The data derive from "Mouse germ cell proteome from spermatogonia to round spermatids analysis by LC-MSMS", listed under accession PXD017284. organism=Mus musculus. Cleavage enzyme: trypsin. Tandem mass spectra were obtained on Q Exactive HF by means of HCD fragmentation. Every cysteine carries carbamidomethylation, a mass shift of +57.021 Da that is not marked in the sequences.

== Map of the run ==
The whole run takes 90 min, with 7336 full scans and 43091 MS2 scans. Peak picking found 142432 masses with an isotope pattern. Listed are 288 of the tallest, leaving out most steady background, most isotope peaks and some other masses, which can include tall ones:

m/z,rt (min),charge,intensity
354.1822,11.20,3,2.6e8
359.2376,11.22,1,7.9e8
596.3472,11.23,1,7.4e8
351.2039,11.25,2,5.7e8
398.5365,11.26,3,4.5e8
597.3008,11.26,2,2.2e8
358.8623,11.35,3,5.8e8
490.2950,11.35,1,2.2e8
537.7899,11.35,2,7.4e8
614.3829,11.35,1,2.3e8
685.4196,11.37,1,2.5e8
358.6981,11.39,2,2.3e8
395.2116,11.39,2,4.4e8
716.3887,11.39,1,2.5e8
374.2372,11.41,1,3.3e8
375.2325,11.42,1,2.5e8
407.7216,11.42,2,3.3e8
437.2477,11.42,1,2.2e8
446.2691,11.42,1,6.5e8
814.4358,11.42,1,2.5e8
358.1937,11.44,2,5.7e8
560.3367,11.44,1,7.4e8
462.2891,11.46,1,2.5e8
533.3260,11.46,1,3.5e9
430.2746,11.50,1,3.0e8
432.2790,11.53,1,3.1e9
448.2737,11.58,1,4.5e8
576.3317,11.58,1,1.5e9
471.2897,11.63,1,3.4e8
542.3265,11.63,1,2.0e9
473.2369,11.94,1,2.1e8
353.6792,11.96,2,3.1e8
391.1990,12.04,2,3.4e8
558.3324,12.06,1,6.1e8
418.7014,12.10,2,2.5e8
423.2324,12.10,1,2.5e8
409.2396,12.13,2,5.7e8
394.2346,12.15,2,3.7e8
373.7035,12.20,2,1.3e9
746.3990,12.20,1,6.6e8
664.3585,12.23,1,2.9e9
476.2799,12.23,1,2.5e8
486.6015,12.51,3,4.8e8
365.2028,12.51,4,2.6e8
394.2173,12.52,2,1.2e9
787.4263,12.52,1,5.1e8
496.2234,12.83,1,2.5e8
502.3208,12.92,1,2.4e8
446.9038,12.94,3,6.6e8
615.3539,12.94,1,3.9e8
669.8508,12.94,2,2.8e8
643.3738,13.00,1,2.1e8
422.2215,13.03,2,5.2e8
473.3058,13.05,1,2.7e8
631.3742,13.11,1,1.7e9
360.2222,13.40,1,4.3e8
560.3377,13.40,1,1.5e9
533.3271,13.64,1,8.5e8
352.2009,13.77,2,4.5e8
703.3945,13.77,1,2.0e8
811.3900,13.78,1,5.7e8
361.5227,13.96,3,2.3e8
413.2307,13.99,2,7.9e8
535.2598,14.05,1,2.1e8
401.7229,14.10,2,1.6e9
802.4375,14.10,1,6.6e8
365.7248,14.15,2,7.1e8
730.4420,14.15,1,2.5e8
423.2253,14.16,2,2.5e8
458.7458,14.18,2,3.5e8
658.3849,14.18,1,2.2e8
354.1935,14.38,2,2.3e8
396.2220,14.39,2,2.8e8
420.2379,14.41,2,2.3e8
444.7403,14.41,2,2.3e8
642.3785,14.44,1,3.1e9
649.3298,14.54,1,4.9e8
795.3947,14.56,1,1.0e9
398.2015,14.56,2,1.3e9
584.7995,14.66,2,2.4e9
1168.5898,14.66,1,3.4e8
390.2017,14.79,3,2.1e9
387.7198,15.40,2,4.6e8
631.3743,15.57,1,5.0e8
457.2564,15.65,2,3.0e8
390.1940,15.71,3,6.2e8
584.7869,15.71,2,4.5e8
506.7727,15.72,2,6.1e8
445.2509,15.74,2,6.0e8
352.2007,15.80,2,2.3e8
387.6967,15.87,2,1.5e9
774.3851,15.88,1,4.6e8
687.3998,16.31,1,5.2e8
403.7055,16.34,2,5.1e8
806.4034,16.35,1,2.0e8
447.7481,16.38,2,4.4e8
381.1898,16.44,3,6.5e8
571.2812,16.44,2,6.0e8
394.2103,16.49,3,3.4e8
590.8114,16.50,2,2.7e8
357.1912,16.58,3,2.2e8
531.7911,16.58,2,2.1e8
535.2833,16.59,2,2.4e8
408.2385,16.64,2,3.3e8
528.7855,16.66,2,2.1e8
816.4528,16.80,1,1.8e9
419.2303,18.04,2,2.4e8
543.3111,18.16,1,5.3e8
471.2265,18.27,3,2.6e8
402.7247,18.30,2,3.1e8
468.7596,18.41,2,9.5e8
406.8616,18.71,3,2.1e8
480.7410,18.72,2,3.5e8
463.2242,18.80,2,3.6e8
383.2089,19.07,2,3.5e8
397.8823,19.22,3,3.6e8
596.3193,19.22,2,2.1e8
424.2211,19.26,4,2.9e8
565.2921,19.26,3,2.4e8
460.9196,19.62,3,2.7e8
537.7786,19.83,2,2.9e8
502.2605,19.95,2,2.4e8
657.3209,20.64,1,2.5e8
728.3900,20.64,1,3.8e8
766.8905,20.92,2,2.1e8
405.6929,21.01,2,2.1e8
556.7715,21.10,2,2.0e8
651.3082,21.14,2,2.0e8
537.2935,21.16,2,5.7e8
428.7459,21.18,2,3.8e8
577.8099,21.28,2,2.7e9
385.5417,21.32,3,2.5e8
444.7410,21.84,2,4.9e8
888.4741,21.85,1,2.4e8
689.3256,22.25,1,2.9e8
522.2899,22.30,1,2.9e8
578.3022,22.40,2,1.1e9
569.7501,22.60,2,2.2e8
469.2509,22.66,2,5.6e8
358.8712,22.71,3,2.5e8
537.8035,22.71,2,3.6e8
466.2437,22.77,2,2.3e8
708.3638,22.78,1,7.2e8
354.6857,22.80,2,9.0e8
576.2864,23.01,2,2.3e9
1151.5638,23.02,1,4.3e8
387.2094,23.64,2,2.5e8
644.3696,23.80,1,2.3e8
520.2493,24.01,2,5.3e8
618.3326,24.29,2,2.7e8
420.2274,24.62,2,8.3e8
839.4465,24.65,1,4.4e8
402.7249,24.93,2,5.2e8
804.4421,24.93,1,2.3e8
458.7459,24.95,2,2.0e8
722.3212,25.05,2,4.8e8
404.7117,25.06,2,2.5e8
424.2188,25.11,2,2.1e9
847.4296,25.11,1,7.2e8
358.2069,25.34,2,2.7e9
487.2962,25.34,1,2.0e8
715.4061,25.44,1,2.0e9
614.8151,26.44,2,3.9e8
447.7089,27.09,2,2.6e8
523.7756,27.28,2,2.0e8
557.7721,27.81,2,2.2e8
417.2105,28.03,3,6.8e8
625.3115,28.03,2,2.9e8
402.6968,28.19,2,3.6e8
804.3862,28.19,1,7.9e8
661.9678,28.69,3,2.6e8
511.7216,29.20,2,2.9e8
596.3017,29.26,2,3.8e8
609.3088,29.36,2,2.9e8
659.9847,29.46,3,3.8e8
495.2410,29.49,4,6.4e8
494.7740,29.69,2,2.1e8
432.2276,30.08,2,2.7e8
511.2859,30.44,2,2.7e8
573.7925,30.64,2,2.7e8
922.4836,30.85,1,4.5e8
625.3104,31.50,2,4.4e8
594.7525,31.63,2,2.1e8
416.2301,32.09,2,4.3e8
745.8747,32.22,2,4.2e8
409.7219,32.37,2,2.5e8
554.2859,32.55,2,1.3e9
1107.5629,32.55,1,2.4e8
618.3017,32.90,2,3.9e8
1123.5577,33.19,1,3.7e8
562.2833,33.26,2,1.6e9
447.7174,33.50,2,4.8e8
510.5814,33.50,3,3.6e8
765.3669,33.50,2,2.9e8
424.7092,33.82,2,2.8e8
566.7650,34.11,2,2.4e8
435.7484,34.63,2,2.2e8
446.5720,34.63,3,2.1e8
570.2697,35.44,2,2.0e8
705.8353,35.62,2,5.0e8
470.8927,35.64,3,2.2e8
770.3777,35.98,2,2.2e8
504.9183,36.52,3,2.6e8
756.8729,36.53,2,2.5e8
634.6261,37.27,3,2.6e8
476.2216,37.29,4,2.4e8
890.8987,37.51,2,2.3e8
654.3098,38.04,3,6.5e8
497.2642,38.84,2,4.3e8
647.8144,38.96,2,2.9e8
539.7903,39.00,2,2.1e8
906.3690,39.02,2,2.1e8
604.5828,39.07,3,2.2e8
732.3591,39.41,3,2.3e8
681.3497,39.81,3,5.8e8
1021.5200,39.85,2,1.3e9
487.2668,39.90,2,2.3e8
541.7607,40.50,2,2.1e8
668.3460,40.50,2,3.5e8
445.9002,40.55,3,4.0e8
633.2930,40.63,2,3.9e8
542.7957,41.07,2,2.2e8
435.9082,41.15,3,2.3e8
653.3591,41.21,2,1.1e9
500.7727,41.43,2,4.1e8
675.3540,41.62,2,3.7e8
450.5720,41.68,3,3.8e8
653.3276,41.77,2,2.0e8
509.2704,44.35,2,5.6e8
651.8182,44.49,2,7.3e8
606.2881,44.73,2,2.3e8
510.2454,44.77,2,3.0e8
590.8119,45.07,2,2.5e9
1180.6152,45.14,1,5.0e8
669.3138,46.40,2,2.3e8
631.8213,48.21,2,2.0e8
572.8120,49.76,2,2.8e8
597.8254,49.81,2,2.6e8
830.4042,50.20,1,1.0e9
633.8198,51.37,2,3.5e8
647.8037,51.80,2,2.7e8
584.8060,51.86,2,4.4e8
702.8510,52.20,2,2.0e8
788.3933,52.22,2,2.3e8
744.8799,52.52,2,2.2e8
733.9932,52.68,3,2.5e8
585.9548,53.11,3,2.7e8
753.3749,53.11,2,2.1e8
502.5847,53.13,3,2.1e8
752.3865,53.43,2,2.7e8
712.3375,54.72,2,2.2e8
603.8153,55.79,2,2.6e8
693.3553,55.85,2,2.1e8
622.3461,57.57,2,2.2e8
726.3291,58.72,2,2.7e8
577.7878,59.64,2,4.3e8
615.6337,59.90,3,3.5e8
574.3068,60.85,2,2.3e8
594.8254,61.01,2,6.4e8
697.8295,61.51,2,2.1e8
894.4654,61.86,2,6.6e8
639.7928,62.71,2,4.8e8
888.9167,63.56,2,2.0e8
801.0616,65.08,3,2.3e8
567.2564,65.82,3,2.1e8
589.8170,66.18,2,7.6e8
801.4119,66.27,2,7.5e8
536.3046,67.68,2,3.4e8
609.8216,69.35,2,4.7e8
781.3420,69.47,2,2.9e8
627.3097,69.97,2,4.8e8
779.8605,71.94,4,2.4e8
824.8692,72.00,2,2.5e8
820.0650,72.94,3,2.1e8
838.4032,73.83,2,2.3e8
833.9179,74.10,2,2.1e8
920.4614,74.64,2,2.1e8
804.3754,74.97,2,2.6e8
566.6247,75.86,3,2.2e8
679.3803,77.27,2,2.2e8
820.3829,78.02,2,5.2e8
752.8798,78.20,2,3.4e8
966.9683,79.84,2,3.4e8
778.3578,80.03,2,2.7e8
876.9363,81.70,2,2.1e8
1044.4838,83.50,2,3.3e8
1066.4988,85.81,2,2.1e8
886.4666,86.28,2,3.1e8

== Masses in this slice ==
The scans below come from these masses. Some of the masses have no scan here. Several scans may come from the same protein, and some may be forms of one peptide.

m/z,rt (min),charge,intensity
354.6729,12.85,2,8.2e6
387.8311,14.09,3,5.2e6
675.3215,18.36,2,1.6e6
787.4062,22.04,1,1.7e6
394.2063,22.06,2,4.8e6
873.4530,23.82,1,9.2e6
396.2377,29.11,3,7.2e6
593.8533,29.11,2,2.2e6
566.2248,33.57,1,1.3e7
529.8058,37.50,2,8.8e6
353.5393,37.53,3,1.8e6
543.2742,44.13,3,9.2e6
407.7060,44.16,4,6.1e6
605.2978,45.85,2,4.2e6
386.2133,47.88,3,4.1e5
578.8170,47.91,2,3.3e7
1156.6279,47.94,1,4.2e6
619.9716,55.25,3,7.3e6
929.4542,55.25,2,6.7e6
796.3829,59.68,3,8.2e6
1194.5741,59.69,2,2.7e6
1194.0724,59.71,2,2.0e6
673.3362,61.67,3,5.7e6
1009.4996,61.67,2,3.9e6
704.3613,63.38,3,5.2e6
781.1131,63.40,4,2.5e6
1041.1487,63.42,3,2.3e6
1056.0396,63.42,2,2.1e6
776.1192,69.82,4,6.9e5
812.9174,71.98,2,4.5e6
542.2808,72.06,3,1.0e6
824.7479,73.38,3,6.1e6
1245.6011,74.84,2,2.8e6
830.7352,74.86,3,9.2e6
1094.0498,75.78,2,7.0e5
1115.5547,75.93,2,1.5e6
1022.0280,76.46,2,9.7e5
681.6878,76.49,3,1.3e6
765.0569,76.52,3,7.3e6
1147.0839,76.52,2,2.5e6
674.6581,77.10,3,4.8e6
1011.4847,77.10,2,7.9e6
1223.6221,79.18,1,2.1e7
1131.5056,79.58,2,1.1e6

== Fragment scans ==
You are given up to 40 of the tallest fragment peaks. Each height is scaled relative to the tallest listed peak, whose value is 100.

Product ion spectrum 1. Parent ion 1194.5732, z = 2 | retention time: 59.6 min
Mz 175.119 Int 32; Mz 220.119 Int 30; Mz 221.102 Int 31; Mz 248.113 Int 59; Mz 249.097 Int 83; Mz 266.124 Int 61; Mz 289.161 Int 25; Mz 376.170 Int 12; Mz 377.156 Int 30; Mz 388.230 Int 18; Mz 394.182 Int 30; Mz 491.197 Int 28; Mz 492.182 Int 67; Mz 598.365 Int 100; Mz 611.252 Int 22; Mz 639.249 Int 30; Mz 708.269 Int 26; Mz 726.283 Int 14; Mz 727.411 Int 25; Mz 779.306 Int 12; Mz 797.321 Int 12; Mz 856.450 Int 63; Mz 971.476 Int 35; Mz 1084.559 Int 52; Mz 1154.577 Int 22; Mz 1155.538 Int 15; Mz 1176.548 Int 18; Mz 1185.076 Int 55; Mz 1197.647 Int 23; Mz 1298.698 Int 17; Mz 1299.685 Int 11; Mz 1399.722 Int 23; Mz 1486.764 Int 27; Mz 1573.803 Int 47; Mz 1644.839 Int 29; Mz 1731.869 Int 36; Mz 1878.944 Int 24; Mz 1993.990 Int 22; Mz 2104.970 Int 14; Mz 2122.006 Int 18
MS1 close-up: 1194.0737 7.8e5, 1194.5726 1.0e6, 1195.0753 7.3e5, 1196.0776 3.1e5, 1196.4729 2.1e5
Ranking: {"QHQDFSASSTTILDEEPIVNR isolated at M+1": "confident"}
Ion assignments: 598.37 (y5) | 249.10 (b2-NH3) | 492.18 (b4-NH3) | 856.45 (y7) | 266.12 (b2) | 248.11 (b2-H2O) | 1185.08 (parent-H2O^2+) | 1084.56 (y9) | 1573.80 (y14) | 1731.87 (y16) | 971.48 (y8) | 175.12 (y1) | 639.25 (b5-NH3) | 394.18 (b3) | 377.16 (b3-NH3) | 1644.84 (y15) | 491.20 (b4-H2O) | 1486.76 (y13) | 727.41 (y6) | 289.16 (y2) | 1878.94 (y17) | 1197.65 (y10) | 2122.01 (y19) | 388.23 (y3) | 1298.70 (y11) | 726.28 (b6-NH3) | 797.32 (b7-NH3) | 376.17 (b3-H2O)

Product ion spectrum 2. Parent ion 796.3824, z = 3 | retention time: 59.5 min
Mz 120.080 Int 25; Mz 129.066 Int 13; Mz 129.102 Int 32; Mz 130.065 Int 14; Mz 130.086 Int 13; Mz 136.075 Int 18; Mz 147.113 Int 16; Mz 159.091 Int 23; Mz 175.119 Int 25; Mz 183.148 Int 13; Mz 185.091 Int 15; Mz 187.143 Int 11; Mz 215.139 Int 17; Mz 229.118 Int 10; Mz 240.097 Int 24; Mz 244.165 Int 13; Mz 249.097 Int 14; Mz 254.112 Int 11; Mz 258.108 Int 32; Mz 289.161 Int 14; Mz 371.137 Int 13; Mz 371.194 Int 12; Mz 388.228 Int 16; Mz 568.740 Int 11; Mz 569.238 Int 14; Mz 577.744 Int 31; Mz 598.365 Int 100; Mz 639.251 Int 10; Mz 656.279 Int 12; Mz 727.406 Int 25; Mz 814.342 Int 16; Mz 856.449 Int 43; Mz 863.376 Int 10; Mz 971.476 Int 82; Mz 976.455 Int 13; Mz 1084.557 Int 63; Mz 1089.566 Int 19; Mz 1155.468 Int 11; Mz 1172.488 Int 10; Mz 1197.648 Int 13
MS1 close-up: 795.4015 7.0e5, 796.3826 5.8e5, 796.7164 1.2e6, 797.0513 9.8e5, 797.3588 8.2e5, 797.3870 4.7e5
Ranking: {"QHQDFSASSTTILDEEPIVNR": "confident"}
Ion assignments: 598.37 (y5) | 971.48 (y8) | 1084.56 (y9) | 856.45 (y7) | 120.08 (imm. F) | 175.12 (y1) | 727.41 (y6) | 215.14 (internal TI) | 814.34 (b7) | 388.23 (y3) | 289.16 (y2) | 249.10 (b2-NH3) | 1197.65 (y10) | 656.28 (b5) | 187.14 (internal TI-CO) | 1172.49 (b11-H2O) | 639.25 (b5-NH3) | 229.12 (internal LD)

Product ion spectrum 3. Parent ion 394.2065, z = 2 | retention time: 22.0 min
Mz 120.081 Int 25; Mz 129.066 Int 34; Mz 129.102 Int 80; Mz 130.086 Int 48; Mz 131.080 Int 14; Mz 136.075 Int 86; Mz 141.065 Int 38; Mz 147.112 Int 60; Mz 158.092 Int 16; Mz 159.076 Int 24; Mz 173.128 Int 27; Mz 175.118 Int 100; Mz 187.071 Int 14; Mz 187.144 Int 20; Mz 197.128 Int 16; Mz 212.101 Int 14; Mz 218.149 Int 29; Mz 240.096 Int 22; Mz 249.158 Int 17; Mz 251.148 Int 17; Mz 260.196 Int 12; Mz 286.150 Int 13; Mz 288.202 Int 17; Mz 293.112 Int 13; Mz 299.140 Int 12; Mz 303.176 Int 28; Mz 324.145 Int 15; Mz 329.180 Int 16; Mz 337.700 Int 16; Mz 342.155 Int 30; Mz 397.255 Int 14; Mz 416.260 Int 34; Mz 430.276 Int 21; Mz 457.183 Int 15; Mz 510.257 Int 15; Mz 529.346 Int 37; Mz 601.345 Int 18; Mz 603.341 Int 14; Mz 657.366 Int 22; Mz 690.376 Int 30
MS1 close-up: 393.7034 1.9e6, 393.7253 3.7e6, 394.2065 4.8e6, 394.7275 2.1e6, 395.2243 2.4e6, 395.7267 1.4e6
Ranking: {"ADGFHLK": "fairly confident"}
Ion assignments: 129.10 (y1-H2O) | 147.11 (y1) | 130.09 (y1-NH3) | 120.08 (imm. F) | 159.08 (a2) | 601.35 (y5) | 397.26 (y3) | 187.07 (b2) | 260.20 (y2)

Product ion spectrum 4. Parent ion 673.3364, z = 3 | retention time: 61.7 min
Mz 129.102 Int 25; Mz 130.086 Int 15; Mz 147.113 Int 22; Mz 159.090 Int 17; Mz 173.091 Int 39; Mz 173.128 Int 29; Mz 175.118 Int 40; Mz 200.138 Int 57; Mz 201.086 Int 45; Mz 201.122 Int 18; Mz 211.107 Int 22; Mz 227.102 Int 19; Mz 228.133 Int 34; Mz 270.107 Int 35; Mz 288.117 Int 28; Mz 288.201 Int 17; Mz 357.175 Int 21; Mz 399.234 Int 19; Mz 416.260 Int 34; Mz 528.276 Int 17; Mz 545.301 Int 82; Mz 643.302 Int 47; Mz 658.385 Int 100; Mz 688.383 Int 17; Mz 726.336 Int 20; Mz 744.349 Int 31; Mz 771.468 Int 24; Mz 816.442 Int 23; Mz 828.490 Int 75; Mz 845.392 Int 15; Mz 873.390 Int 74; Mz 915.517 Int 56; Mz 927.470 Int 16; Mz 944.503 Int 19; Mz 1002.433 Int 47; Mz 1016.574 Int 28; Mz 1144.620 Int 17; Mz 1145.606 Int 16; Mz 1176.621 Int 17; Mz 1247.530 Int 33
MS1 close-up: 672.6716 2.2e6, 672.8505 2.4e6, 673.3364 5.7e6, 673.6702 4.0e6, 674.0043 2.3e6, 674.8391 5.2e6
Ranking: {"RLEEDTEETSGLLEQLR": "confident"}
Ion assignments: 658.39 (y5) | 545.30 (y4) | 828.49 (y7) | 873.39 (b7) | 915.52 (y8) | 1002.43 (b8) | 643.30 (b5) | 175.12 (y1) | 416.26 (y3) | 1247.53 (b11) | 744.35 (b6) | 1016.57 (y9) | 771.47 (y6) | 726.34 (b6-H2O) | 399.23 (b3) | 288.20 (y2) | 528.28 (b4) | 1145.61 (y10) | 845.39 (a7)

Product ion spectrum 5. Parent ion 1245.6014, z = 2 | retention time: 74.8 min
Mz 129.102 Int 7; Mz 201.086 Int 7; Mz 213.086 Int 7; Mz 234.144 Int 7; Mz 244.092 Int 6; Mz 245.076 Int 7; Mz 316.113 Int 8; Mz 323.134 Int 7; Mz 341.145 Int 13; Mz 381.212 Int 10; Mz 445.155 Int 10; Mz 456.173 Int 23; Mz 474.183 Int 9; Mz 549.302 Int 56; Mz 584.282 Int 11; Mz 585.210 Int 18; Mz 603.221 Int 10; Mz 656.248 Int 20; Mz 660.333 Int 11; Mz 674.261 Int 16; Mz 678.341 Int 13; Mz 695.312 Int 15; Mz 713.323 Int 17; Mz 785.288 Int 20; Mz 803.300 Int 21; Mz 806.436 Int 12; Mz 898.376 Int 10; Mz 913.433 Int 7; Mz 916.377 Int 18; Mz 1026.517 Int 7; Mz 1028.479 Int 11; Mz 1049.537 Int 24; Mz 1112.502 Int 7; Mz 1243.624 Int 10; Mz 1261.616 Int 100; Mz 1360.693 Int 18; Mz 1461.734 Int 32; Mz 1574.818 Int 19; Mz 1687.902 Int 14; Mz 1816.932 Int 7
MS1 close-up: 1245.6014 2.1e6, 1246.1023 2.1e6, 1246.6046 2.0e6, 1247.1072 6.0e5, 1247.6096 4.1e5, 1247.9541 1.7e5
Ranking: {"ETQDEAELLTVPDGWKEPAFSK": "confident"}
Ion assignments: 1261.62 (y11) | 549.30 (y5) | 1461.73 (y13) | 1049.54 (y9) | 456.17 (b4-H2O) | 803.30 (b7) | 656.25 (b6-H2O) | 785.29 (b7-H2O) | 1574.82 (y14) | 585.21 (b5-H2O) | 916.38 (b8) | 1360.69 (y12) | 713.32 (internal PDGWKE) | 674.26 (b6) | 1687.90 (y15) | 341.15 (b3-H2O) | 678.34 (y6) | 806.44 (y7) | 660.33 (y6-H2O) | 584.28 (internal PDGWK) | 603.22 (b5) | 445.16 (internal DEAE) | 381.21 (y3) | 898.38 (b8-H2O) | 474.18 (b4) | 316.11 (internal DEA) | 129.10 (y1-H2O) | 1816.93 (y16) | 234.14 (y2) | 1112.50 (b10-H2O) | 245.08 (internal DE) | 213.09 (b2-H2O) | 201.09 (internal EA) | 244.09 (internal QD)

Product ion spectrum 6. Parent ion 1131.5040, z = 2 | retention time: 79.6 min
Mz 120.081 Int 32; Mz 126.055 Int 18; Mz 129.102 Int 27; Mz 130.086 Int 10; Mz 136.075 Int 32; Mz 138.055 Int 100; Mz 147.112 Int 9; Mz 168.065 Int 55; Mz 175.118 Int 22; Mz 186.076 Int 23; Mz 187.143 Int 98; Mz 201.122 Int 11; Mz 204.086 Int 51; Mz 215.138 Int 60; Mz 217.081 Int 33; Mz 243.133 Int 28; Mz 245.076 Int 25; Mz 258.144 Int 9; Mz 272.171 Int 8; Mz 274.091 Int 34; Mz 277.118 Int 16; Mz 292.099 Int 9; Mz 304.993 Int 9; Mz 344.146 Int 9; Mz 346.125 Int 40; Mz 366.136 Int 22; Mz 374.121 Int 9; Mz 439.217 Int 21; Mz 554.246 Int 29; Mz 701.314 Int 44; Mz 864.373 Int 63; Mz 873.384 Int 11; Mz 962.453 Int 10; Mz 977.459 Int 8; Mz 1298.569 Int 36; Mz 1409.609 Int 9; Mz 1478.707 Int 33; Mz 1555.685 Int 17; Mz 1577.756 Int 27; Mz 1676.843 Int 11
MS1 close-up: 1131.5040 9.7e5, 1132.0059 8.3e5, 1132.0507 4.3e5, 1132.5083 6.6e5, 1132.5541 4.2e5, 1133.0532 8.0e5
Ranking: {"TITDEFEQGTYIYFDYEK": "confident"}
Ion assignments: 187.14 (a2) | 864.37 (y6) | 215.14 (b2) | 701.31 (y5) | 346.13 (internal TDE) | 217.08 (internal TD) | 120.08 (imm. F) | 136.08 (imm. Y) | 554.25 (y4) | 129.10 (y1-H2O) | 245.08 (internal DE) | 439.22 (y3) | 1555.69 (y12) | 277.12 (internal EF) | 130.09 (y1-NH3) | 1409.61 (y11-NH3) | 258.14 (y2-H2O) | 147.11 (y1) | 977.46 (y7)

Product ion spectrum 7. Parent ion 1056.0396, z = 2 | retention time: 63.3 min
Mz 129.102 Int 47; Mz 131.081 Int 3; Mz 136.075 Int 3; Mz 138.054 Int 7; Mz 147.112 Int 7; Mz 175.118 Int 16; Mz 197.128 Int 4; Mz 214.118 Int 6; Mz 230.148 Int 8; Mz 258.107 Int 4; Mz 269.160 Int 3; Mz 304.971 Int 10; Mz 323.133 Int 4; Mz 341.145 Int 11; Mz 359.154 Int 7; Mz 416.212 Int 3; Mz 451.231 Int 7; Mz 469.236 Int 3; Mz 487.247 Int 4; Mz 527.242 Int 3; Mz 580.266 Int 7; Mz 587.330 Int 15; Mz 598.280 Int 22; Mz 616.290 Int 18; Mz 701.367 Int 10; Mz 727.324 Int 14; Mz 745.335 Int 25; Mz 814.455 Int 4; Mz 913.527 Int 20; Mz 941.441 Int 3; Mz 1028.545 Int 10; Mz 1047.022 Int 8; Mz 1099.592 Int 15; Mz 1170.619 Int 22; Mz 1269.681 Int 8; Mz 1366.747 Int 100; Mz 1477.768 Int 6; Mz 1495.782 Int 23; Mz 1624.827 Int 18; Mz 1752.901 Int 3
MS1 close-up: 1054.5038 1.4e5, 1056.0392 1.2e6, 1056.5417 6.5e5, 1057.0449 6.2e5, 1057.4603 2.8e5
Ranking: {"EAGTKEEPVAADVINPMALR": "confident"}
Ion assignments: 1366.75 (y13) | 745.34 (b7) | 1495.78 (y14) | 598.28 (b6-H2O) | 1170.62 (y11) | 913.53 (y8) | 1624.83 (y15) | 616.29 (b6) | 175.12 (y1) | 1099.59 (y10) | 587.33 (y5) | 727.32 (b7-H2O) | 341.15 (b4-H2O) | 1028.55 (y9) | 701.37 (y6) | 1047.02 (parent-H2O^2+) | 230.15 (internal TK) | 1269.68 (y12) | 359.15 (b4) | 1477.77 (y14-H2O) | 487.25 (b5) | 814.46 (y7) | 258.11 (b3) | 197.13 (internal PV) | 469.24 (b5-H2O) | 416.21 (internal GTKE) | 1752.90 (y16) | 941.44 (b9)

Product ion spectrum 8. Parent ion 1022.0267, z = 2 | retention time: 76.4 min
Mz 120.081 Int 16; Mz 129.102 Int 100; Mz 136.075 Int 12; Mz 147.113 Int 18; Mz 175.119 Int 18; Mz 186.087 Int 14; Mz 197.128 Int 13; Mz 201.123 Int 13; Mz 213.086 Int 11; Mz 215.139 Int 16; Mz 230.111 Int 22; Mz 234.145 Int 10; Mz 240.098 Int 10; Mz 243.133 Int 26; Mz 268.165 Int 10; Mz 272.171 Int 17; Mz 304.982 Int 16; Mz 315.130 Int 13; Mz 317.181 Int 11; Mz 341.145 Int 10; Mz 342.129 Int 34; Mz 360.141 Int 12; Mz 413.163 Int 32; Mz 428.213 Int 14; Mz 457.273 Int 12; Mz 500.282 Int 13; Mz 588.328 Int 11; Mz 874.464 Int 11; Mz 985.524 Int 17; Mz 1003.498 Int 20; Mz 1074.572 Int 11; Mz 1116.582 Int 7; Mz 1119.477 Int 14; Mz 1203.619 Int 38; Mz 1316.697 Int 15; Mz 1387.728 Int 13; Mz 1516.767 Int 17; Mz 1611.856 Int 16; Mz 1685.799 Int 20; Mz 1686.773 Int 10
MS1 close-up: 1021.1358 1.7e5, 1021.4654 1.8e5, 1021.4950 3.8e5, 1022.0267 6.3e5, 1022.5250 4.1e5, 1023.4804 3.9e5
Ranking: {"LEGQVEALSLEASQALQEK": "confident"}
Ion assignments: 129.10 (y1-H2O) | 1203.62 (y11) | 243.13 (b2) | 1003.50 (y9) | 147.11 (y1) | 1516.77 (y14) | 215.14 (a2) | 1316.70 (y12) | 428.21 (b4) | 315.13 (internal EGQ) | 1387.73 (y13) | 874.46 (y8) | 588.33 (y5) | 1116.58 (y10)

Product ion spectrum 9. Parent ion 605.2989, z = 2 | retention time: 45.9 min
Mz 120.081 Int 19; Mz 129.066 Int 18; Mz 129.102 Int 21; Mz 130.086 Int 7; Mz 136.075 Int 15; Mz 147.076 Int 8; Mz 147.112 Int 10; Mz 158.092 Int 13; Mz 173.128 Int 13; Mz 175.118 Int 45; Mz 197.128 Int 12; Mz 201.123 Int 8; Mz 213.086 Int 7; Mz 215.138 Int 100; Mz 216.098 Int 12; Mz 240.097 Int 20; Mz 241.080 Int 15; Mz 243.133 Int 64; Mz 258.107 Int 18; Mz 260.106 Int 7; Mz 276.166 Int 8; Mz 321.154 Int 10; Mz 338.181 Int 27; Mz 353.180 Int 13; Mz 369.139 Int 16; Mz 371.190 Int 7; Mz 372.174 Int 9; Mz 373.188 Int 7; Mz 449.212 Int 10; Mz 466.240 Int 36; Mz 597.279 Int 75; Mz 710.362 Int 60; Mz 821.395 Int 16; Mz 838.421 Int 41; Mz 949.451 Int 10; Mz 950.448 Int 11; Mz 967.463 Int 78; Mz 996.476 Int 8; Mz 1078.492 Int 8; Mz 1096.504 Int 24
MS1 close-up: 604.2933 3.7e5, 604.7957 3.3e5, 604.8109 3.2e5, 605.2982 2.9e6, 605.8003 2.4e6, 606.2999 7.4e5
Ranking: {"LEEQLMQYR": "confident"}
Ion assignments: 215.14 (a2) | 967.46 (y7) | 597.28 (y4) | 243.13 (b2) | 710.36 (y5) | 175.12 (y1) | 838.42 (y6) | 466.24 (y3) | 338.18 (y2) | 1096.50 (y8) | 240.10 (internal EQ-H2O) | 258.11 (internal EQ) | 821.40 (y6-NH3) | 136.08 (imm. Y) | 158.09 (y1-NH3) | 353.18 (internal EQL-H2O) | 950.45 (y7-H2O iso1) | 321.15 (y2-NH3) | 949.45 (y7-H2O) | 449.21 (y3-NH3) | 372.17 (b3) | 1078.49 (y8-H2O) | 371.19 (internal EQL) | 373.19 (internal QLM) | 260.11 (internal MQ)

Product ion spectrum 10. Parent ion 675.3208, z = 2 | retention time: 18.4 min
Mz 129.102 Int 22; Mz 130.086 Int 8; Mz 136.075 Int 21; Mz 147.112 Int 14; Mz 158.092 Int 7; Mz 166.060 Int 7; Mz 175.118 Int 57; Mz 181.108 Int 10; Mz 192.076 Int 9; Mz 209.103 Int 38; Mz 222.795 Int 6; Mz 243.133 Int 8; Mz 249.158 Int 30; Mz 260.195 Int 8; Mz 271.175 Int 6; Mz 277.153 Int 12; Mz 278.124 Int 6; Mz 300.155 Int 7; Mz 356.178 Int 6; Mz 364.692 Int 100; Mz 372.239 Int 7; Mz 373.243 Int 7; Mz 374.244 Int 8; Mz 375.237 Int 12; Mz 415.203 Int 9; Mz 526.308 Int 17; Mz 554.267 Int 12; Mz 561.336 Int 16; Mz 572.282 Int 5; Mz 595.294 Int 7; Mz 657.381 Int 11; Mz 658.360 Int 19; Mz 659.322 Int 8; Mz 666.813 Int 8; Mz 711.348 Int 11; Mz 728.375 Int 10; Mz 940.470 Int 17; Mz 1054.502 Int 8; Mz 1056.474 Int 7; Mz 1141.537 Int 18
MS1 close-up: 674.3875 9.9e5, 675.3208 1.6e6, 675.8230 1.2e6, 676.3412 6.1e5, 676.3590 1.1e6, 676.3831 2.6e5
Ranking: {"AHSNPMADHTLR": "fairly confident"}
Ion assignments: 175.12 (y1) | 209.10 (b2) | 1141.54 (y10) | 940.47 (y8) | 526.31 (y4) | 181.11 (a2) | 666.81 (parent-NH3^2+) | 1054.50 (y9) | 158.09 (y1-NH3) | 278.12 (b3-H2O) | 271.18 (y2-NH3)

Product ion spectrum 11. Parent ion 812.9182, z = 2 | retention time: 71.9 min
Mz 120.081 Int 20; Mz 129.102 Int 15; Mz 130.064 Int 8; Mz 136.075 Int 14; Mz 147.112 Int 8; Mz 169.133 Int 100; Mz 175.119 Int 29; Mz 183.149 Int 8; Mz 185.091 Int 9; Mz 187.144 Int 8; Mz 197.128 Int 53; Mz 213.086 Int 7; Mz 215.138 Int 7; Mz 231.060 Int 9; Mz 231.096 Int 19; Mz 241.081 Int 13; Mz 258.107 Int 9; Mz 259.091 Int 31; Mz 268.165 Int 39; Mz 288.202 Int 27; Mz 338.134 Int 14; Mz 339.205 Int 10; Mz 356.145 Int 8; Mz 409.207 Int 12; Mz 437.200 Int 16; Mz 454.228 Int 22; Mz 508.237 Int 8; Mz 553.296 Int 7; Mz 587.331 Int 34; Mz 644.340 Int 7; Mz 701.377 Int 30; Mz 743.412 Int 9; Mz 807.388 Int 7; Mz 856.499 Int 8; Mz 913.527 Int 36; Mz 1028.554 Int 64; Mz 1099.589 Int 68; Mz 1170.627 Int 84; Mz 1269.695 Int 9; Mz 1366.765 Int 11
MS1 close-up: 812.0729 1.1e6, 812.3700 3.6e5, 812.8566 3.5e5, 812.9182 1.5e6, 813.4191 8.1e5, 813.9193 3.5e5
Relative to scan 7, the neutral mass is about 486.24 Da lighter. Shared peaks include scan 7's y1, y5, y6, y8, y9, y10, y11 and y12. Moved by the same mass: scan 7's b7 to 259.09 (b2 here).
Ranking: {"EEPVAADVINPMALR": "confident"}
Ion assignments: 169.13 (internal PV-CO) | 1170.63 (y11) | 1099.59 (y10) | 1028.55 (y9) | 197.13 (internal PV) | 268.17 (internal PVA) | 913.53 (y8) | 587.33 (y5) | 259.09 (b2) | 701.38 (y6) | 175.12 (y1) | 288.20 (y2) | 454.23 (internal PVAAD) | 231.10 (a2) | 437.20 (b4-H2O) | 338.13 (b3-H2O) | 241.08 (b2-H2O) | 339.21 (internal PVAA) | 1269.70 (y12) | 258.11 (internal AAD) | 508.24 (b5-H2O) | 356.15 (b3) | 553.30 (internal PVAADV)

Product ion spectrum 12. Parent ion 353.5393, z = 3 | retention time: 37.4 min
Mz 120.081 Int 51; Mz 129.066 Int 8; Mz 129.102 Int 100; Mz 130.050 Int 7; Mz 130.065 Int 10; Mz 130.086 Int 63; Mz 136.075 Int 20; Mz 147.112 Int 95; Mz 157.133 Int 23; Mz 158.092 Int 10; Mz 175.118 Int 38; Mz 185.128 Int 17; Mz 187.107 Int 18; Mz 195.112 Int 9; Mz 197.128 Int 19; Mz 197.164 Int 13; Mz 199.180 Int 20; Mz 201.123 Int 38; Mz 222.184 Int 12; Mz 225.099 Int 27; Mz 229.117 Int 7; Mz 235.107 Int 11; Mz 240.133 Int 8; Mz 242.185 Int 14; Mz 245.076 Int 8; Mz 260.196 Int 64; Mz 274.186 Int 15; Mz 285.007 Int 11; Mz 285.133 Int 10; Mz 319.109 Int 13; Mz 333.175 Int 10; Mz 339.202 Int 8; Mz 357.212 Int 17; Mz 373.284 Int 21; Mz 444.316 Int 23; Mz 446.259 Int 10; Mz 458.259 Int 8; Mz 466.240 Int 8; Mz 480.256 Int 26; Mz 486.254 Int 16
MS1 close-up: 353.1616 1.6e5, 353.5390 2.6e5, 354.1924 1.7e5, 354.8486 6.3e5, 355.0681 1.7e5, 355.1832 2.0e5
Ranking: {"KLDEEALLK": "confident"}
Ion assignments: 129.10 (y1-H2O) | 147.11 (y1) | 260.20 (y2) | 130.09 (y1-NH3) | 444.32 (y4) | 373.28 (y3) | 357.21 (b3) | 486.25 (b4) | 242.19 (b2) | 458.26 (a4) | 339.20 (b3-H2O)

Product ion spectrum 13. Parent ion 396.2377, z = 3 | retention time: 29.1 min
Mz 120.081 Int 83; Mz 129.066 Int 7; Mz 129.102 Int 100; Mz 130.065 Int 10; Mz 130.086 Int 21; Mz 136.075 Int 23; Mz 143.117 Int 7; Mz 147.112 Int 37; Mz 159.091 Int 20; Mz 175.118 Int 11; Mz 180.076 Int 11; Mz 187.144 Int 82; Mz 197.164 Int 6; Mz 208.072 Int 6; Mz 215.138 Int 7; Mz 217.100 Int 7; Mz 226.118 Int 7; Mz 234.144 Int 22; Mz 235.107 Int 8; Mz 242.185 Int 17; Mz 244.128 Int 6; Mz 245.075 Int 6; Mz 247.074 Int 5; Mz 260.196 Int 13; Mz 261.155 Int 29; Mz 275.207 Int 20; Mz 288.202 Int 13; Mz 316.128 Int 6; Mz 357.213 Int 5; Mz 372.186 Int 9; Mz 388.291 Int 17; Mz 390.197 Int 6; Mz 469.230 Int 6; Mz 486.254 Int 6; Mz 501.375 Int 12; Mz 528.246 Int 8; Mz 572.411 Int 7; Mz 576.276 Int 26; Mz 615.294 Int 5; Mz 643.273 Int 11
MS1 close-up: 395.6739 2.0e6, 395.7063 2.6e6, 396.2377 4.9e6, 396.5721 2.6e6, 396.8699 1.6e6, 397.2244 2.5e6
Compared with scan 12, this peptide measures about 128.10 Da heavier. Recurring here: scan 12's b2, b3, b4 and y1. Moved by the same mass: that scan's y2 to 388.29 (y3 here), y3 to 501.38 (y4 here), y4 to 572.41 (y5 here).
Ranking: {"KLDEEALLKK": "confident"}
Ion assignments: 129.10 (y1-H2O) | 147.11 (y1) | 130.09 (y1-NH3) | 275.21 (y2) | 388.29 (y3) | 242.19 (b2) | 501.38 (y4) | 572.41 (y5) | 469.23 (b4-NH3) | 486.25 (b4) | 615.29 (b5) | 357.21 (b3)

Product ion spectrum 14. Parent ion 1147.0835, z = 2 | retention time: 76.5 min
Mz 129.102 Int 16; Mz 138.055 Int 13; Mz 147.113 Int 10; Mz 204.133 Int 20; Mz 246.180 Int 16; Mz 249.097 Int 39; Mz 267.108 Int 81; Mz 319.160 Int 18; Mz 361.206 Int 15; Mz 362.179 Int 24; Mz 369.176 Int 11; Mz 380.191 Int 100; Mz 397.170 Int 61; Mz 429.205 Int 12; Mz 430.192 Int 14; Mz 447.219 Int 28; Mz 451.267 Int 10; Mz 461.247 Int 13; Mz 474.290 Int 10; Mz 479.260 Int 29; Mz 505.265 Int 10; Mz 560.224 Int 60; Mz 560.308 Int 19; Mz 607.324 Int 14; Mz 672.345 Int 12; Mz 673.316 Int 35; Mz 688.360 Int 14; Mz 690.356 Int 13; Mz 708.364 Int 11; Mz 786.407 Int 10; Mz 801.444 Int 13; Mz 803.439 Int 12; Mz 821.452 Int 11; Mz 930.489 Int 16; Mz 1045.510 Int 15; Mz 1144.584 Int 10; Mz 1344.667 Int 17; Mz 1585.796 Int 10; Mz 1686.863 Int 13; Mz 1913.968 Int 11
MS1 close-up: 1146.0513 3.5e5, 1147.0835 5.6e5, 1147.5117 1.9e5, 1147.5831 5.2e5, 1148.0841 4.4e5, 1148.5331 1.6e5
Ranking: {"EHLVQTLQAEVDELQIQDGK": "confident"}
Ion assignments: 380.19 (b3) | 267.11 (b2) | 249.10 (b2-H2O) | 479.26 (b4) | 447.22 (y4) | 362.18 (b3-H2O) | 204.13 (y2) | 560.31 (y5) | 319.16 (y3) | 1344.67 (y12) | 129.10 (y1-H2O) | 930.49 (y8) | 1045.51 (y9) | 688.36 (y6) | 430.19 (y4-NH3) | 607.32 (b5) | 690.36 (b6-H2O) | 461.25 (b4-H2O) | 1686.86 (y15) | 801.44 (y7) | 429.21 (y4-H2O) | 803.44 (b7-H2O) | 708.36 (b6) | 821.45 (b7) | 1913.97 (y17) | 147.11 (y1) | 1144.58 (y10) | 451.27 (a4) | 1585.80 (y14)

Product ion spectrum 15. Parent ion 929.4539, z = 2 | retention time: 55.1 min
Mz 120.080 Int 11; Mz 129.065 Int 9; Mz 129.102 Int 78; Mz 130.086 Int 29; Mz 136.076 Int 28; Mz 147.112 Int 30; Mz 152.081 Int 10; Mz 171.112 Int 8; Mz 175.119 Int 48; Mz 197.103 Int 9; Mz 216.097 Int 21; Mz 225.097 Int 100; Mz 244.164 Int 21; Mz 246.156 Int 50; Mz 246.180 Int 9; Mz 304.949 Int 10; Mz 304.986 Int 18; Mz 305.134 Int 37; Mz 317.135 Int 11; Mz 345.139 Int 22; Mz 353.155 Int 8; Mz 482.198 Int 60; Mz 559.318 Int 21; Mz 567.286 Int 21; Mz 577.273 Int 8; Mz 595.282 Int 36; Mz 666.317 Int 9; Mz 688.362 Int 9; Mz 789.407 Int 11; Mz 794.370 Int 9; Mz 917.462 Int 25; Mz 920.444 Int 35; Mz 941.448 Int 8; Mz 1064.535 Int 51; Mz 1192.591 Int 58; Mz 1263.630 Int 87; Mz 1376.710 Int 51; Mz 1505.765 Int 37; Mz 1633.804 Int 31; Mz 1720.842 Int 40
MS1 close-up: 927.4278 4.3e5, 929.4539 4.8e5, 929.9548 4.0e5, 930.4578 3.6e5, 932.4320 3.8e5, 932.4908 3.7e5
Ranking: {"HSQEIAQFQTELAEAR": "confident"}
Ion assignments: 225.10 (b2) | 1263.63 (y11) | 482.20 (b4) | 1192.59 (y10) | 1376.71 (y12) | 1064.54 (y9) | 246.16 (y2) | 175.12 (y1) | 1720.84 (y15) | 1505.77 (y13) | 595.28 (b5) | 920.44 (parent-H2O^2+) | 1633.80 (y14) | 917.46 (y8) | 345.14 (internal SQE) | 216.10 (internal SQ) | 559.32 (y5) | 567.29 (a5) | 789.41 (y7) | 120.08 (imm. F) | 688.36 (y6) | 794.37 (b7) | 197.10 (a2) | 666.32 (b6) | 941.45 (b8) | 353.16 (b3) | 577.27 (b5-H2O)

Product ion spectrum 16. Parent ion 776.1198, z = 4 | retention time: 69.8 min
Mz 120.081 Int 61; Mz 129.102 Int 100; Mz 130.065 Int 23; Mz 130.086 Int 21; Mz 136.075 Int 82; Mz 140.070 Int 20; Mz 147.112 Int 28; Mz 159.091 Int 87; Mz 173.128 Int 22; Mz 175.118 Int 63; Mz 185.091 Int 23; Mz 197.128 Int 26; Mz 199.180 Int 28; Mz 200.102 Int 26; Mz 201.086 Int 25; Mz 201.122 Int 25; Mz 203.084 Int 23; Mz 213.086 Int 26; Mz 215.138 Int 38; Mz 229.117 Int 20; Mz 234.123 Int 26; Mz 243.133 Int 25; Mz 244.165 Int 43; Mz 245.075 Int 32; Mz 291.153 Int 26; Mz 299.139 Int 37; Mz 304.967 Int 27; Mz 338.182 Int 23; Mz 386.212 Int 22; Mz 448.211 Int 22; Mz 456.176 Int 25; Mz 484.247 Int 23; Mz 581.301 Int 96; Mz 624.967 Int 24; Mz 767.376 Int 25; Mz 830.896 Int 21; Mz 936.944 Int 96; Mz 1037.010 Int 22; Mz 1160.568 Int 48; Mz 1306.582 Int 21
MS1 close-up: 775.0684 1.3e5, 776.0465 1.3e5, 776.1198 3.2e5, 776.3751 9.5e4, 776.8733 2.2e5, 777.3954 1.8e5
Ranking: {"ETQDEAELLTVPDGWKEPAFSKEDNPR": "tentative"}
Ion assignments: 936.94 (y16^2+) | 159.09 (imm. W) | 175.12 (y1) | 120.08 (imm. F) | 1160.57 (y10) | 213.09 (b2-H2O) | 456.18 (b4-H2O) | 624.97 (y16^3+) | 1037.01 (y18^2+) | 386.21 (y3) | 830.90 (y14^2+)

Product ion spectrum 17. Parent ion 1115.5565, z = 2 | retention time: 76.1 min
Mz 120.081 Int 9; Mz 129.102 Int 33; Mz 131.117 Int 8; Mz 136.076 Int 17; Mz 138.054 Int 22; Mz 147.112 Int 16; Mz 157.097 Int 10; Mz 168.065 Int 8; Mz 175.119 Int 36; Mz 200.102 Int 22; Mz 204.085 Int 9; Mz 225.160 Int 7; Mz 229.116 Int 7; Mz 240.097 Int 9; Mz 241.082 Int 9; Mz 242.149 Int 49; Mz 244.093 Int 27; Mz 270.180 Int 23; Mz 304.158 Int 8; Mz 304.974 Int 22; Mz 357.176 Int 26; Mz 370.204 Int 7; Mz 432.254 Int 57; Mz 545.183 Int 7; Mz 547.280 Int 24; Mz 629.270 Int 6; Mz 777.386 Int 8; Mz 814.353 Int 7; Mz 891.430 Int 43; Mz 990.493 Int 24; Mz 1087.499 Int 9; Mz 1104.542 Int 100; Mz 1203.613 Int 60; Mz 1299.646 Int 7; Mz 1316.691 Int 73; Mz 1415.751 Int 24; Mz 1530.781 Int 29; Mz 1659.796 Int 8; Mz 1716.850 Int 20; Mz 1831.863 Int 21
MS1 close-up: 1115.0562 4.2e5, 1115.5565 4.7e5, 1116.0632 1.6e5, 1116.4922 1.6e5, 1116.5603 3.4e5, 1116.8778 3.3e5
Ranking: {"GVLQDGEDVLVNVNMVDKER isolated at M+1": "confident"}
Ion assignments: 1104.54 (y9) | 1316.69 (y11) | 1203.61 (y10) | 432.25 (y3) | 242.15 (internal LQ) | 891.43 (y7) | 175.12 (y1) | 129.10 (a2) | 1530.78 (y13) | 244.09 (internal QD) | 357.18 (internal LQD) | 1415.75 (y12) | 547.28 (y4) | 990.49 (y8) | 270.18 (b3) | 1831.86 (y16) | 1716.85 (y15) | 157.10 (b2) | 1087.50 (y9-NH3) | 777.39 (y6) | 304.16 (y2) | 814.35 (b8) | 1299.65 (y11-NH3)

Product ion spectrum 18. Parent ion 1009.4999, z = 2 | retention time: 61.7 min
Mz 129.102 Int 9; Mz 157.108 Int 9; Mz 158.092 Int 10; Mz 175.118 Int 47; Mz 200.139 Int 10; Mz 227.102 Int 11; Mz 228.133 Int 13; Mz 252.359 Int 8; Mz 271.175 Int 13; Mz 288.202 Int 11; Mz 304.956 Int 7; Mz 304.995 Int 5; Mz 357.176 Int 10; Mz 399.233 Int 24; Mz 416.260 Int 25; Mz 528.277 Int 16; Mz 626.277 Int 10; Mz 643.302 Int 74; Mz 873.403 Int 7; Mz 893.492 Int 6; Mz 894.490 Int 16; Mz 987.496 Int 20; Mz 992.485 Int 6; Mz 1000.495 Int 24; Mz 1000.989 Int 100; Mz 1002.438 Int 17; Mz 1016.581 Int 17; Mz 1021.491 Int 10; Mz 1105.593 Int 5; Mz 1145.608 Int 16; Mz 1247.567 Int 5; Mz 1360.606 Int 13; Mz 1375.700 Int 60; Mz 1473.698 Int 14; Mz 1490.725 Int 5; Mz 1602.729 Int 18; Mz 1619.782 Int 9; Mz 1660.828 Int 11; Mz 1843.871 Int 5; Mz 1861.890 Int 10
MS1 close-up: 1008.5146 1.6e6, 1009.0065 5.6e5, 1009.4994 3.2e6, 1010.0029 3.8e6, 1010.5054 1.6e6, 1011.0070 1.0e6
The same neutral mass as scan 4, at another charge and at about the same time. The peaks in common include scan 4's b5, b7, b8, y1, y2, y3, y9 and y10.
Ranking: {"RLEEDTEETSGLLEQLR": "confident"}
Ion assignments: 1000.99 (parent-NH3^2+) | 643.30 (b5) | 1375.70 (y12) | 175.12 (y1) | 416.26 (y3) | 1000.50 (parent-H2O^2+) | 399.23 (b3) | 1602.73 (b14) | 1002.44 (b8) | 1016.58 (y9) | 528.28 (b4) | 1145.61 (y10) | 1473.70 (b13) | 271.18 (y2-NH3) | 1360.61 (b12) | 288.20 (y2) | 626.28 (b5-NH3) | 1861.89 (y16) | 158.09 (y1-NH3) | 157.11 (y1-H2O) | 1619.78 (y14) | 873.40 (b7) | 1490.73 (y13) | 1843.87 (b16)

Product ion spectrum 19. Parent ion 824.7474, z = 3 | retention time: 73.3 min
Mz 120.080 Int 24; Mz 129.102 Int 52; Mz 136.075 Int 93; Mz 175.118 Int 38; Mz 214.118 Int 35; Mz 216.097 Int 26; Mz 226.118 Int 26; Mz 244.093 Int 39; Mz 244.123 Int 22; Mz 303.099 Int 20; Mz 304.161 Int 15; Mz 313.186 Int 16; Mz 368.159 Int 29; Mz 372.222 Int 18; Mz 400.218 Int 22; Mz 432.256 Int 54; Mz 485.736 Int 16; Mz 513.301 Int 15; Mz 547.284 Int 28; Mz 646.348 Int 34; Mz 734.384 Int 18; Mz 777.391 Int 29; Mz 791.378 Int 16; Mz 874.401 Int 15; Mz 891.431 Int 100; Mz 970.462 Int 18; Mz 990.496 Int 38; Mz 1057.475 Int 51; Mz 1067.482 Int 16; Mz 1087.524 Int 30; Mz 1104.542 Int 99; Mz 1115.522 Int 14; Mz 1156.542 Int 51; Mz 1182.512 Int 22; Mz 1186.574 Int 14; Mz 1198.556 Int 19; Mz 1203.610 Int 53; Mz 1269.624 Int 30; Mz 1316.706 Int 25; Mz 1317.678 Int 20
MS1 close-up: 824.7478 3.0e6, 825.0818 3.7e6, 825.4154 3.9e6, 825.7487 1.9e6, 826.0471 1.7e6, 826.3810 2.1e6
Ranking: {"DKGVLQDGEDVLVNVNMVDKER": "fairly confident"}
Ion assignments: 891.43 (y7) | 1104.54 (y9) | 432.26 (y3) | 1203.61 (y10) | 1057.48 (b10) | 1156.54 (b11) | 244.09 (internal QD) | 175.12 (y1) | 990.50 (y8) | 214.12 (internal VN) | 646.35 (y5) | 1087.52 (y9-NH3) | 1269.62 (b12) | 777.39 (y6) | 547.28 (y4) | 226.12 (b2-H2O) | 216.10 (internal QD-CO) | 1316.71 (y11) | 400.22 (b4) | 372.22 (a4) | 313.19 (internal VNV) | 513.30 (b5) | 874.40 (y7-NH3) | 304.16 (y2) | 1186.57 (y10-NH3)

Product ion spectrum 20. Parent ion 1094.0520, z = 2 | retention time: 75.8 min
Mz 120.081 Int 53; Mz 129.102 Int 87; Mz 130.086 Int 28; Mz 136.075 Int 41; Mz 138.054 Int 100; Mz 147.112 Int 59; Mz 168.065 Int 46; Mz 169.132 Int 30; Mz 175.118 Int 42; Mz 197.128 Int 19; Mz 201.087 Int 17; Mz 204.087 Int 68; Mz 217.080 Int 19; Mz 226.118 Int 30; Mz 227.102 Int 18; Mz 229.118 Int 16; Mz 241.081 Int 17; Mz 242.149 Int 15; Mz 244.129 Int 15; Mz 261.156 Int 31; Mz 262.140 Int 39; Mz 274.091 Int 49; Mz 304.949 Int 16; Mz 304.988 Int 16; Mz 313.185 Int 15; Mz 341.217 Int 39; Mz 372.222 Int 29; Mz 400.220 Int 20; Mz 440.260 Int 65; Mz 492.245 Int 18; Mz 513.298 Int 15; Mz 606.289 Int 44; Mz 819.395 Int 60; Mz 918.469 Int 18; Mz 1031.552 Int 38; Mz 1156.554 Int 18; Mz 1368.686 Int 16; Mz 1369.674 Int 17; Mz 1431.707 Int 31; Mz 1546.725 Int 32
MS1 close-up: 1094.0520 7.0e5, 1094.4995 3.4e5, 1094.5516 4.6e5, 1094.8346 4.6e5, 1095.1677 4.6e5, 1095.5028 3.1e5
Against scan 19, the neutral mass is about 285.13 Da lighter. Recurring here: scan 19's b4, b5 and b11. Shifted by that mass: that scan's y7 to 606.29 (y5 here), y9 to 819.40 (y7 here), y10 to 918.47 (y8 here), y11 to 1031.55 (y9 here).
Ranking: {"DKGVLQDGEDVLVNVNMVDK": "confident"}
Ion assignments: 129.10 (y1-H2O) | 819.40 (y7) | 147.11 (y1) | 606.29 (y5) | 262.14 (y2) | 341.22 (internal VLQ) | 1031.55 (y9) | 1546.73 (y14) | 1431.71 (y13) | 226.12 (b2-H2O) | 372.22 (a4) | 130.09 (y1-NH3) | 400.22 (b4) | 1156.55 (b11) | 227.10 (b2-NH3) | 918.47 (y8) | 492.25 (y4) | 1368.69 (b13) | 244.13 (b2) | 513.30 (b5) | 313.19 (internal VNV)

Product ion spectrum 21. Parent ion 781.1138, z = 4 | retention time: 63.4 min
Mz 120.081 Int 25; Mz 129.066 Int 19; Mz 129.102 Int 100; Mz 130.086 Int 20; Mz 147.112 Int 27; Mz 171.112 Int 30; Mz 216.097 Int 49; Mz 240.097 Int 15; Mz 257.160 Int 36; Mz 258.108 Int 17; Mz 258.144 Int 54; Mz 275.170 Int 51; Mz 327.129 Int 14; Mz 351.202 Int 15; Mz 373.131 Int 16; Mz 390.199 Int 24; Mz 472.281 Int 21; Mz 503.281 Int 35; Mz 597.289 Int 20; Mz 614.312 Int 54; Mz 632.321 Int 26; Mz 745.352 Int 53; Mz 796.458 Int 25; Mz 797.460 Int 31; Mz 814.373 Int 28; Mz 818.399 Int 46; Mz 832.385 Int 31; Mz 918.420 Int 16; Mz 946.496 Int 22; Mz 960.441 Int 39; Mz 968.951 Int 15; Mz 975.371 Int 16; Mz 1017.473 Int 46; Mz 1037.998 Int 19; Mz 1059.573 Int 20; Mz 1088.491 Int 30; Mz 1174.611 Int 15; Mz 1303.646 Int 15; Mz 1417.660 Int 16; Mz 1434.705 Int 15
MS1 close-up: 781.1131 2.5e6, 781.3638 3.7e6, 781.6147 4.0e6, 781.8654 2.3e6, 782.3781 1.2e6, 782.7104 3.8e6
Ranking: {"KLDEQMSQQPTGSQEMEDLKWELDQK": "confident"}
Ion assignments: 129.10 (y1-H2O) | 614.31 (b5) | 258.14 (y2-NH3) | 745.35 (b6) | 275.17 (y2) | 216.10 (internal SQ) | 818.40 (y6) | 1017.47 (y17^2+) | 960.44 (b8) | 257.16 (y2-H2O) | 503.28 (y4) | 832.39 (b7) | 1088.49 (b9) | 814.37 (b7-H2O) | 147.11 (y1) | 632.32 (y5) | 390.20 (y3) | 946.50 (y7) | 130.09 (y1-NH3) | 1059.57 (y8) | 597.29 (b5-NH3) | 258.11 (internal EQ) | 918.42 (y15^2+) | 1417.66 (y11-NH3) | 373.13 (internal DEQ) | 1174.61 (y9) | 240.10 (internal EQ-H2O) | 1434.71 (y11) | 1303.65 (y10) | 968.95 (y16^2+)

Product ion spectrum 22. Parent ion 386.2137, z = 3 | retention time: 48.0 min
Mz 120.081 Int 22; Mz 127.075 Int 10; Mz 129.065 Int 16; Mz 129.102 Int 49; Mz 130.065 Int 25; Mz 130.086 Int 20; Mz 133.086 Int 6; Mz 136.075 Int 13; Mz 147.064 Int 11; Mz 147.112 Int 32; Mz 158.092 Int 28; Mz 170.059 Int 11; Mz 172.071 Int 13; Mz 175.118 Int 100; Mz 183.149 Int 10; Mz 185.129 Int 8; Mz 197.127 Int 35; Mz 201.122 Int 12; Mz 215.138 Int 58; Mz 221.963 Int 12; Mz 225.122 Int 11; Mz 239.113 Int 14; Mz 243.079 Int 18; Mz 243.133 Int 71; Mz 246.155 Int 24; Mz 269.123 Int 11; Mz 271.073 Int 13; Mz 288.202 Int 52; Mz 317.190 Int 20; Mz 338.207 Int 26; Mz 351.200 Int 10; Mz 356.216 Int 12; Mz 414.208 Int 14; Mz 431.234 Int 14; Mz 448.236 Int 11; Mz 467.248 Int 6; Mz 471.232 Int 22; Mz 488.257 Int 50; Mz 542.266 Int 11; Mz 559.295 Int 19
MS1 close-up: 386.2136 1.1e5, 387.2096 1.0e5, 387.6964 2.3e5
Ranking: {"EILELAGNAAR": "confident"}
Ion assignments: 175.12 (y1) | 243.13 (b2) | 215.14 (a2) | 488.26 (y5) | 158.09 (y1-NH3) | 338.21 (b3-H2O) | 246.16 (y2) | 471.23 (y5-NH3) | 317.19 (y3) | 559.30 (y6) | 129.07 (internal AG) | 414.21 (y4-NH3) | 431.23 (y4) | 172.07 (internal GN) | 356.22 (b3) | 225.12 (b2-H2O) | 542.27 (y6-NH3) | 185.13 (internal LA) | 467.25 (b4-H2O)

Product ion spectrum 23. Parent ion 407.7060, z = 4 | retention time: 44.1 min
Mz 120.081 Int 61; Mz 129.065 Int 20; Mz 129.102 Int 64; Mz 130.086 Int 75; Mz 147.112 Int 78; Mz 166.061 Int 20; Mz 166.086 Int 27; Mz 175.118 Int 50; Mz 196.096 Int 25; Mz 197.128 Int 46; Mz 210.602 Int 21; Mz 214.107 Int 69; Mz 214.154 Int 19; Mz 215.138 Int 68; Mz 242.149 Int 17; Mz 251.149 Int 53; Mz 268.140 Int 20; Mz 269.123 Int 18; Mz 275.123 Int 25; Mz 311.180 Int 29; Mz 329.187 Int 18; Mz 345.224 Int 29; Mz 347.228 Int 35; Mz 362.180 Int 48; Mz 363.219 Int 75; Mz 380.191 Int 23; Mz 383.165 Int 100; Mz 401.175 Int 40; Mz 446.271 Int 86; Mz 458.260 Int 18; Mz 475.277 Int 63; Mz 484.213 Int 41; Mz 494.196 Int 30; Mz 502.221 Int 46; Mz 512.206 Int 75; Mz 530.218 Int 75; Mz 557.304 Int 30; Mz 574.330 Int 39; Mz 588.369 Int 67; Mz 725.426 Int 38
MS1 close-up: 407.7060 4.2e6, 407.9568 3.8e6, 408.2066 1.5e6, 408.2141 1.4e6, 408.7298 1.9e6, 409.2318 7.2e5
Ranking: {"ERDEMEIHLQSLK": "confident"}
Ion assignments: 383.17 (b3-H2O) | 147.11 (y1) | 512.21 (b4-H2O) | 130.09 (y1-NH3) | 530.22 (b4) | 363.22 (y6^2+) | 588.37 (y5) | 129.10 (y1-H2O) | 475.28 (y8-H2O^2+) | 251.15 (internal IH) | 362.18 (internal EIH-H2O) | 502.22 (a4) | 401.18 (b3) | 725.43 (y6) | 347.23 (y3) | 380.19 (internal EIH) | 268.14 (b2-H2O) | 214.15 (internal LQ-CO) | 458.26 (y4-NH3) | 269.12 (b2-NH3) | 242.15 (internal LQ)

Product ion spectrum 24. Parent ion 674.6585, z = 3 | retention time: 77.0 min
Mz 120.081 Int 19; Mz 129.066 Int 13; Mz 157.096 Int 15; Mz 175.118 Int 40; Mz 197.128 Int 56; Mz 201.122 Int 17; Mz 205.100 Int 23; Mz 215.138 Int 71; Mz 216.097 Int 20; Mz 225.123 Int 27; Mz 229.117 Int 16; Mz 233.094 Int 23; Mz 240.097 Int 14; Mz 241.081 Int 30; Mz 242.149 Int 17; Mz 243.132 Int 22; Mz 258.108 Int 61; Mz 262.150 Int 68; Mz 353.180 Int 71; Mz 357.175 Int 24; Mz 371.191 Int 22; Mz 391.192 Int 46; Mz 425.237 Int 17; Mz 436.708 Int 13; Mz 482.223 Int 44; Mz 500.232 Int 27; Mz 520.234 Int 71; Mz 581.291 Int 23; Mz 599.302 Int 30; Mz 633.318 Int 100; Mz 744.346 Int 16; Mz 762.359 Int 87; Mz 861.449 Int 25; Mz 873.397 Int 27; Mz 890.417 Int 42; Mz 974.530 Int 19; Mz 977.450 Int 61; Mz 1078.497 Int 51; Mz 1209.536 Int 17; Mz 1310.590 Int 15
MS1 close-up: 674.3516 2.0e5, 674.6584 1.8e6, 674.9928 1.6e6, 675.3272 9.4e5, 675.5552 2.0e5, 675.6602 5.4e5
Ranking: {"ELQEVITMTSQELEESR": "confident"}
Ion assignments: 633.32 (y5) | 762.36 (y6) | 520.23 (y4) | 353.18 (b3-H2O) | 215.14 (a2) | 262.15 (y2) | 258.11 (internal QE) | 977.45 (y8) | 1078.50 (y9) | 391.19 (y3) | 482.22 (b4-H2O) | 890.42 (y7) | 175.12 (y1) | 599.30 (b5) | 225.12 (b2-H2O) | 873.40 (y7-NH3) | 500.23 (b4) | 357.18 (internal QEV) | 205.10 (internal TM-CO) | 581.29 (b5-H2O) | 233.09 (internal TM) | 371.19 (b3) | 243.13 (b2) | 216.10 (internal SQ) | 201.12 (internal EV-CO) | 1209.54 (y10) | 242.15 (internal LQ) | 744.35 (y6-H2O) | 229.12 (internal EV) | 1310.59 (y11) | 240.10 (internal QE-H2O) | 436.71 (y7-H2O^2+)

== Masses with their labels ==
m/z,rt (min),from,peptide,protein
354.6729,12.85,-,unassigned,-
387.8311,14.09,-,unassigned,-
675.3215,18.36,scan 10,AHSNPMADHTLR,Mettl1
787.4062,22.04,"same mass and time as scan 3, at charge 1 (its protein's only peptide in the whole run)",ADGFHLK,Cox7a2l (rests on one peptide)
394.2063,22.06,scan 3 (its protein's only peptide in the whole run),ADGFHLK,Cox7a2l (rests on one peptide)
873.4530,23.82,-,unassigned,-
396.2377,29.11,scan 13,KLDEEALLKK,Sart1
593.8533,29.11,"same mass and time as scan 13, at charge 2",KLDEEALLKK,Sart1
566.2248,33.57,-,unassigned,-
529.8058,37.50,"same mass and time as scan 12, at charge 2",KLDEEALLK,Sart1
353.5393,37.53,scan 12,KLDEEALLK,Sart1
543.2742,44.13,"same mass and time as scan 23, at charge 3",ERDEMEIHLQSLK,Golga3
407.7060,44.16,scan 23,ERDEMEIHLQSLK,Golga3
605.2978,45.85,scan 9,LEEQLMQYR,Golga3
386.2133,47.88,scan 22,EILELAGNAAR,H2ax (or a close relative)
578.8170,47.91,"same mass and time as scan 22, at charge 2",EILELAGNAAR,H2ax (or a close relative)
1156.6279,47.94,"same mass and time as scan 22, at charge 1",EILELAGNAAR,H2ax (or a close relative)
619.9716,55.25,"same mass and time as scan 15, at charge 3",HSQEIAQFQTELAEAR,Golga3
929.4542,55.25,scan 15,HSQEIAQFQTELAEAR,Golga3
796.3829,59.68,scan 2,QHQDFSASSTTILDEEPIVNR,Sart1
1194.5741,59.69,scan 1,QHQDFSASSTTILDEEPIVNR isolated at M+1,Sart1
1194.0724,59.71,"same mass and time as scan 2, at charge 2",QHQDFSASSTTILDEEPIVNR,Sart1
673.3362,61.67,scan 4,RLEEDTEETSGLLEQLR,Golga3
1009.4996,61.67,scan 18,RLEEDTEETSGLLEQLR,Golga3
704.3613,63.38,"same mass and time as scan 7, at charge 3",EAGTKEEPVAADVINPMALR,Sart1
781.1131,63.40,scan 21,KLDEQMSQQPTGSQEMEDLKWELDQK,Golga3
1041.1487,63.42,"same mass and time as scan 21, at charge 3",KLDEQMSQQPTGSQEMEDLKWELDQK,Golga3
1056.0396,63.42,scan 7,EAGTKEEPVAADVINPMALR,Sart1
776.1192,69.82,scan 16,ETQDEAELLTVPDGWKEPAFSKEDNPR (uncertain),"Krr1, if the peptide is right"
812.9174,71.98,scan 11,EEPVAADVINPMALR,Sart1
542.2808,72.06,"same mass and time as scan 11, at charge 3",EEPVAADVINPMALR,Sart1
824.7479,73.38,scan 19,DKGVLQDGEDVLVNVNMVDKER,Sart1
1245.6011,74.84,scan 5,ETQDEAELLTVPDGWKEPAFSK,Krr1
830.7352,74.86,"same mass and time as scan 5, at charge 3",ETQDEAELLTVPDGWKEPAFSK,Krr1
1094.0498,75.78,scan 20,DKGVLQDGEDVLVNVNMVDK,Sart1
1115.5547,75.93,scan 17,GVLQDGEDVLVNVNMVDKER isolated at M+1,Sart1
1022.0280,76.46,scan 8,LEGQVEALSLEASQALQEK,Golga3
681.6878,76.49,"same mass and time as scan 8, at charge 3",LEGQVEALSLEASQALQEK,Golga3
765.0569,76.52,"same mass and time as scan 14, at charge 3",EHLVQTLQAEVDELQIQDGK,Golga3
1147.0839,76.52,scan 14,EHLVQTLQAEVDELQIQDGK,Golga3
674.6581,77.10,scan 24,ELQEVITMTSQELEESR,Golga3
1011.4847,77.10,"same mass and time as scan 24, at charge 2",ELQEVITMTSQELEESR,Golga3
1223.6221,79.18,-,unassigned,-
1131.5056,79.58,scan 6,TITDEFEQGTYIYFDYEK,Cnot3

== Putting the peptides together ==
- Scans 1, 2, 7, 11, 12, 13, 17, 19 and 20: 8 peptides of U4/U6.U5 tri-snRNP-associated protein 1 (Sart1, Q9Z315). These scans cover residues 143-162, 278-299, 622-642 and 755-764 of its 806 residues.
- Scans 4, 8, 9, 14, 15, 18, 21, 23 and 24: 8 peptides of Golgin subfamily A member 3 (Golga3, P55937). These scans cover residues 158-166, 413-431, 794-810, 924-936, 1060-1076, 1223-1258 and 1267-1292 of its 1487 residues.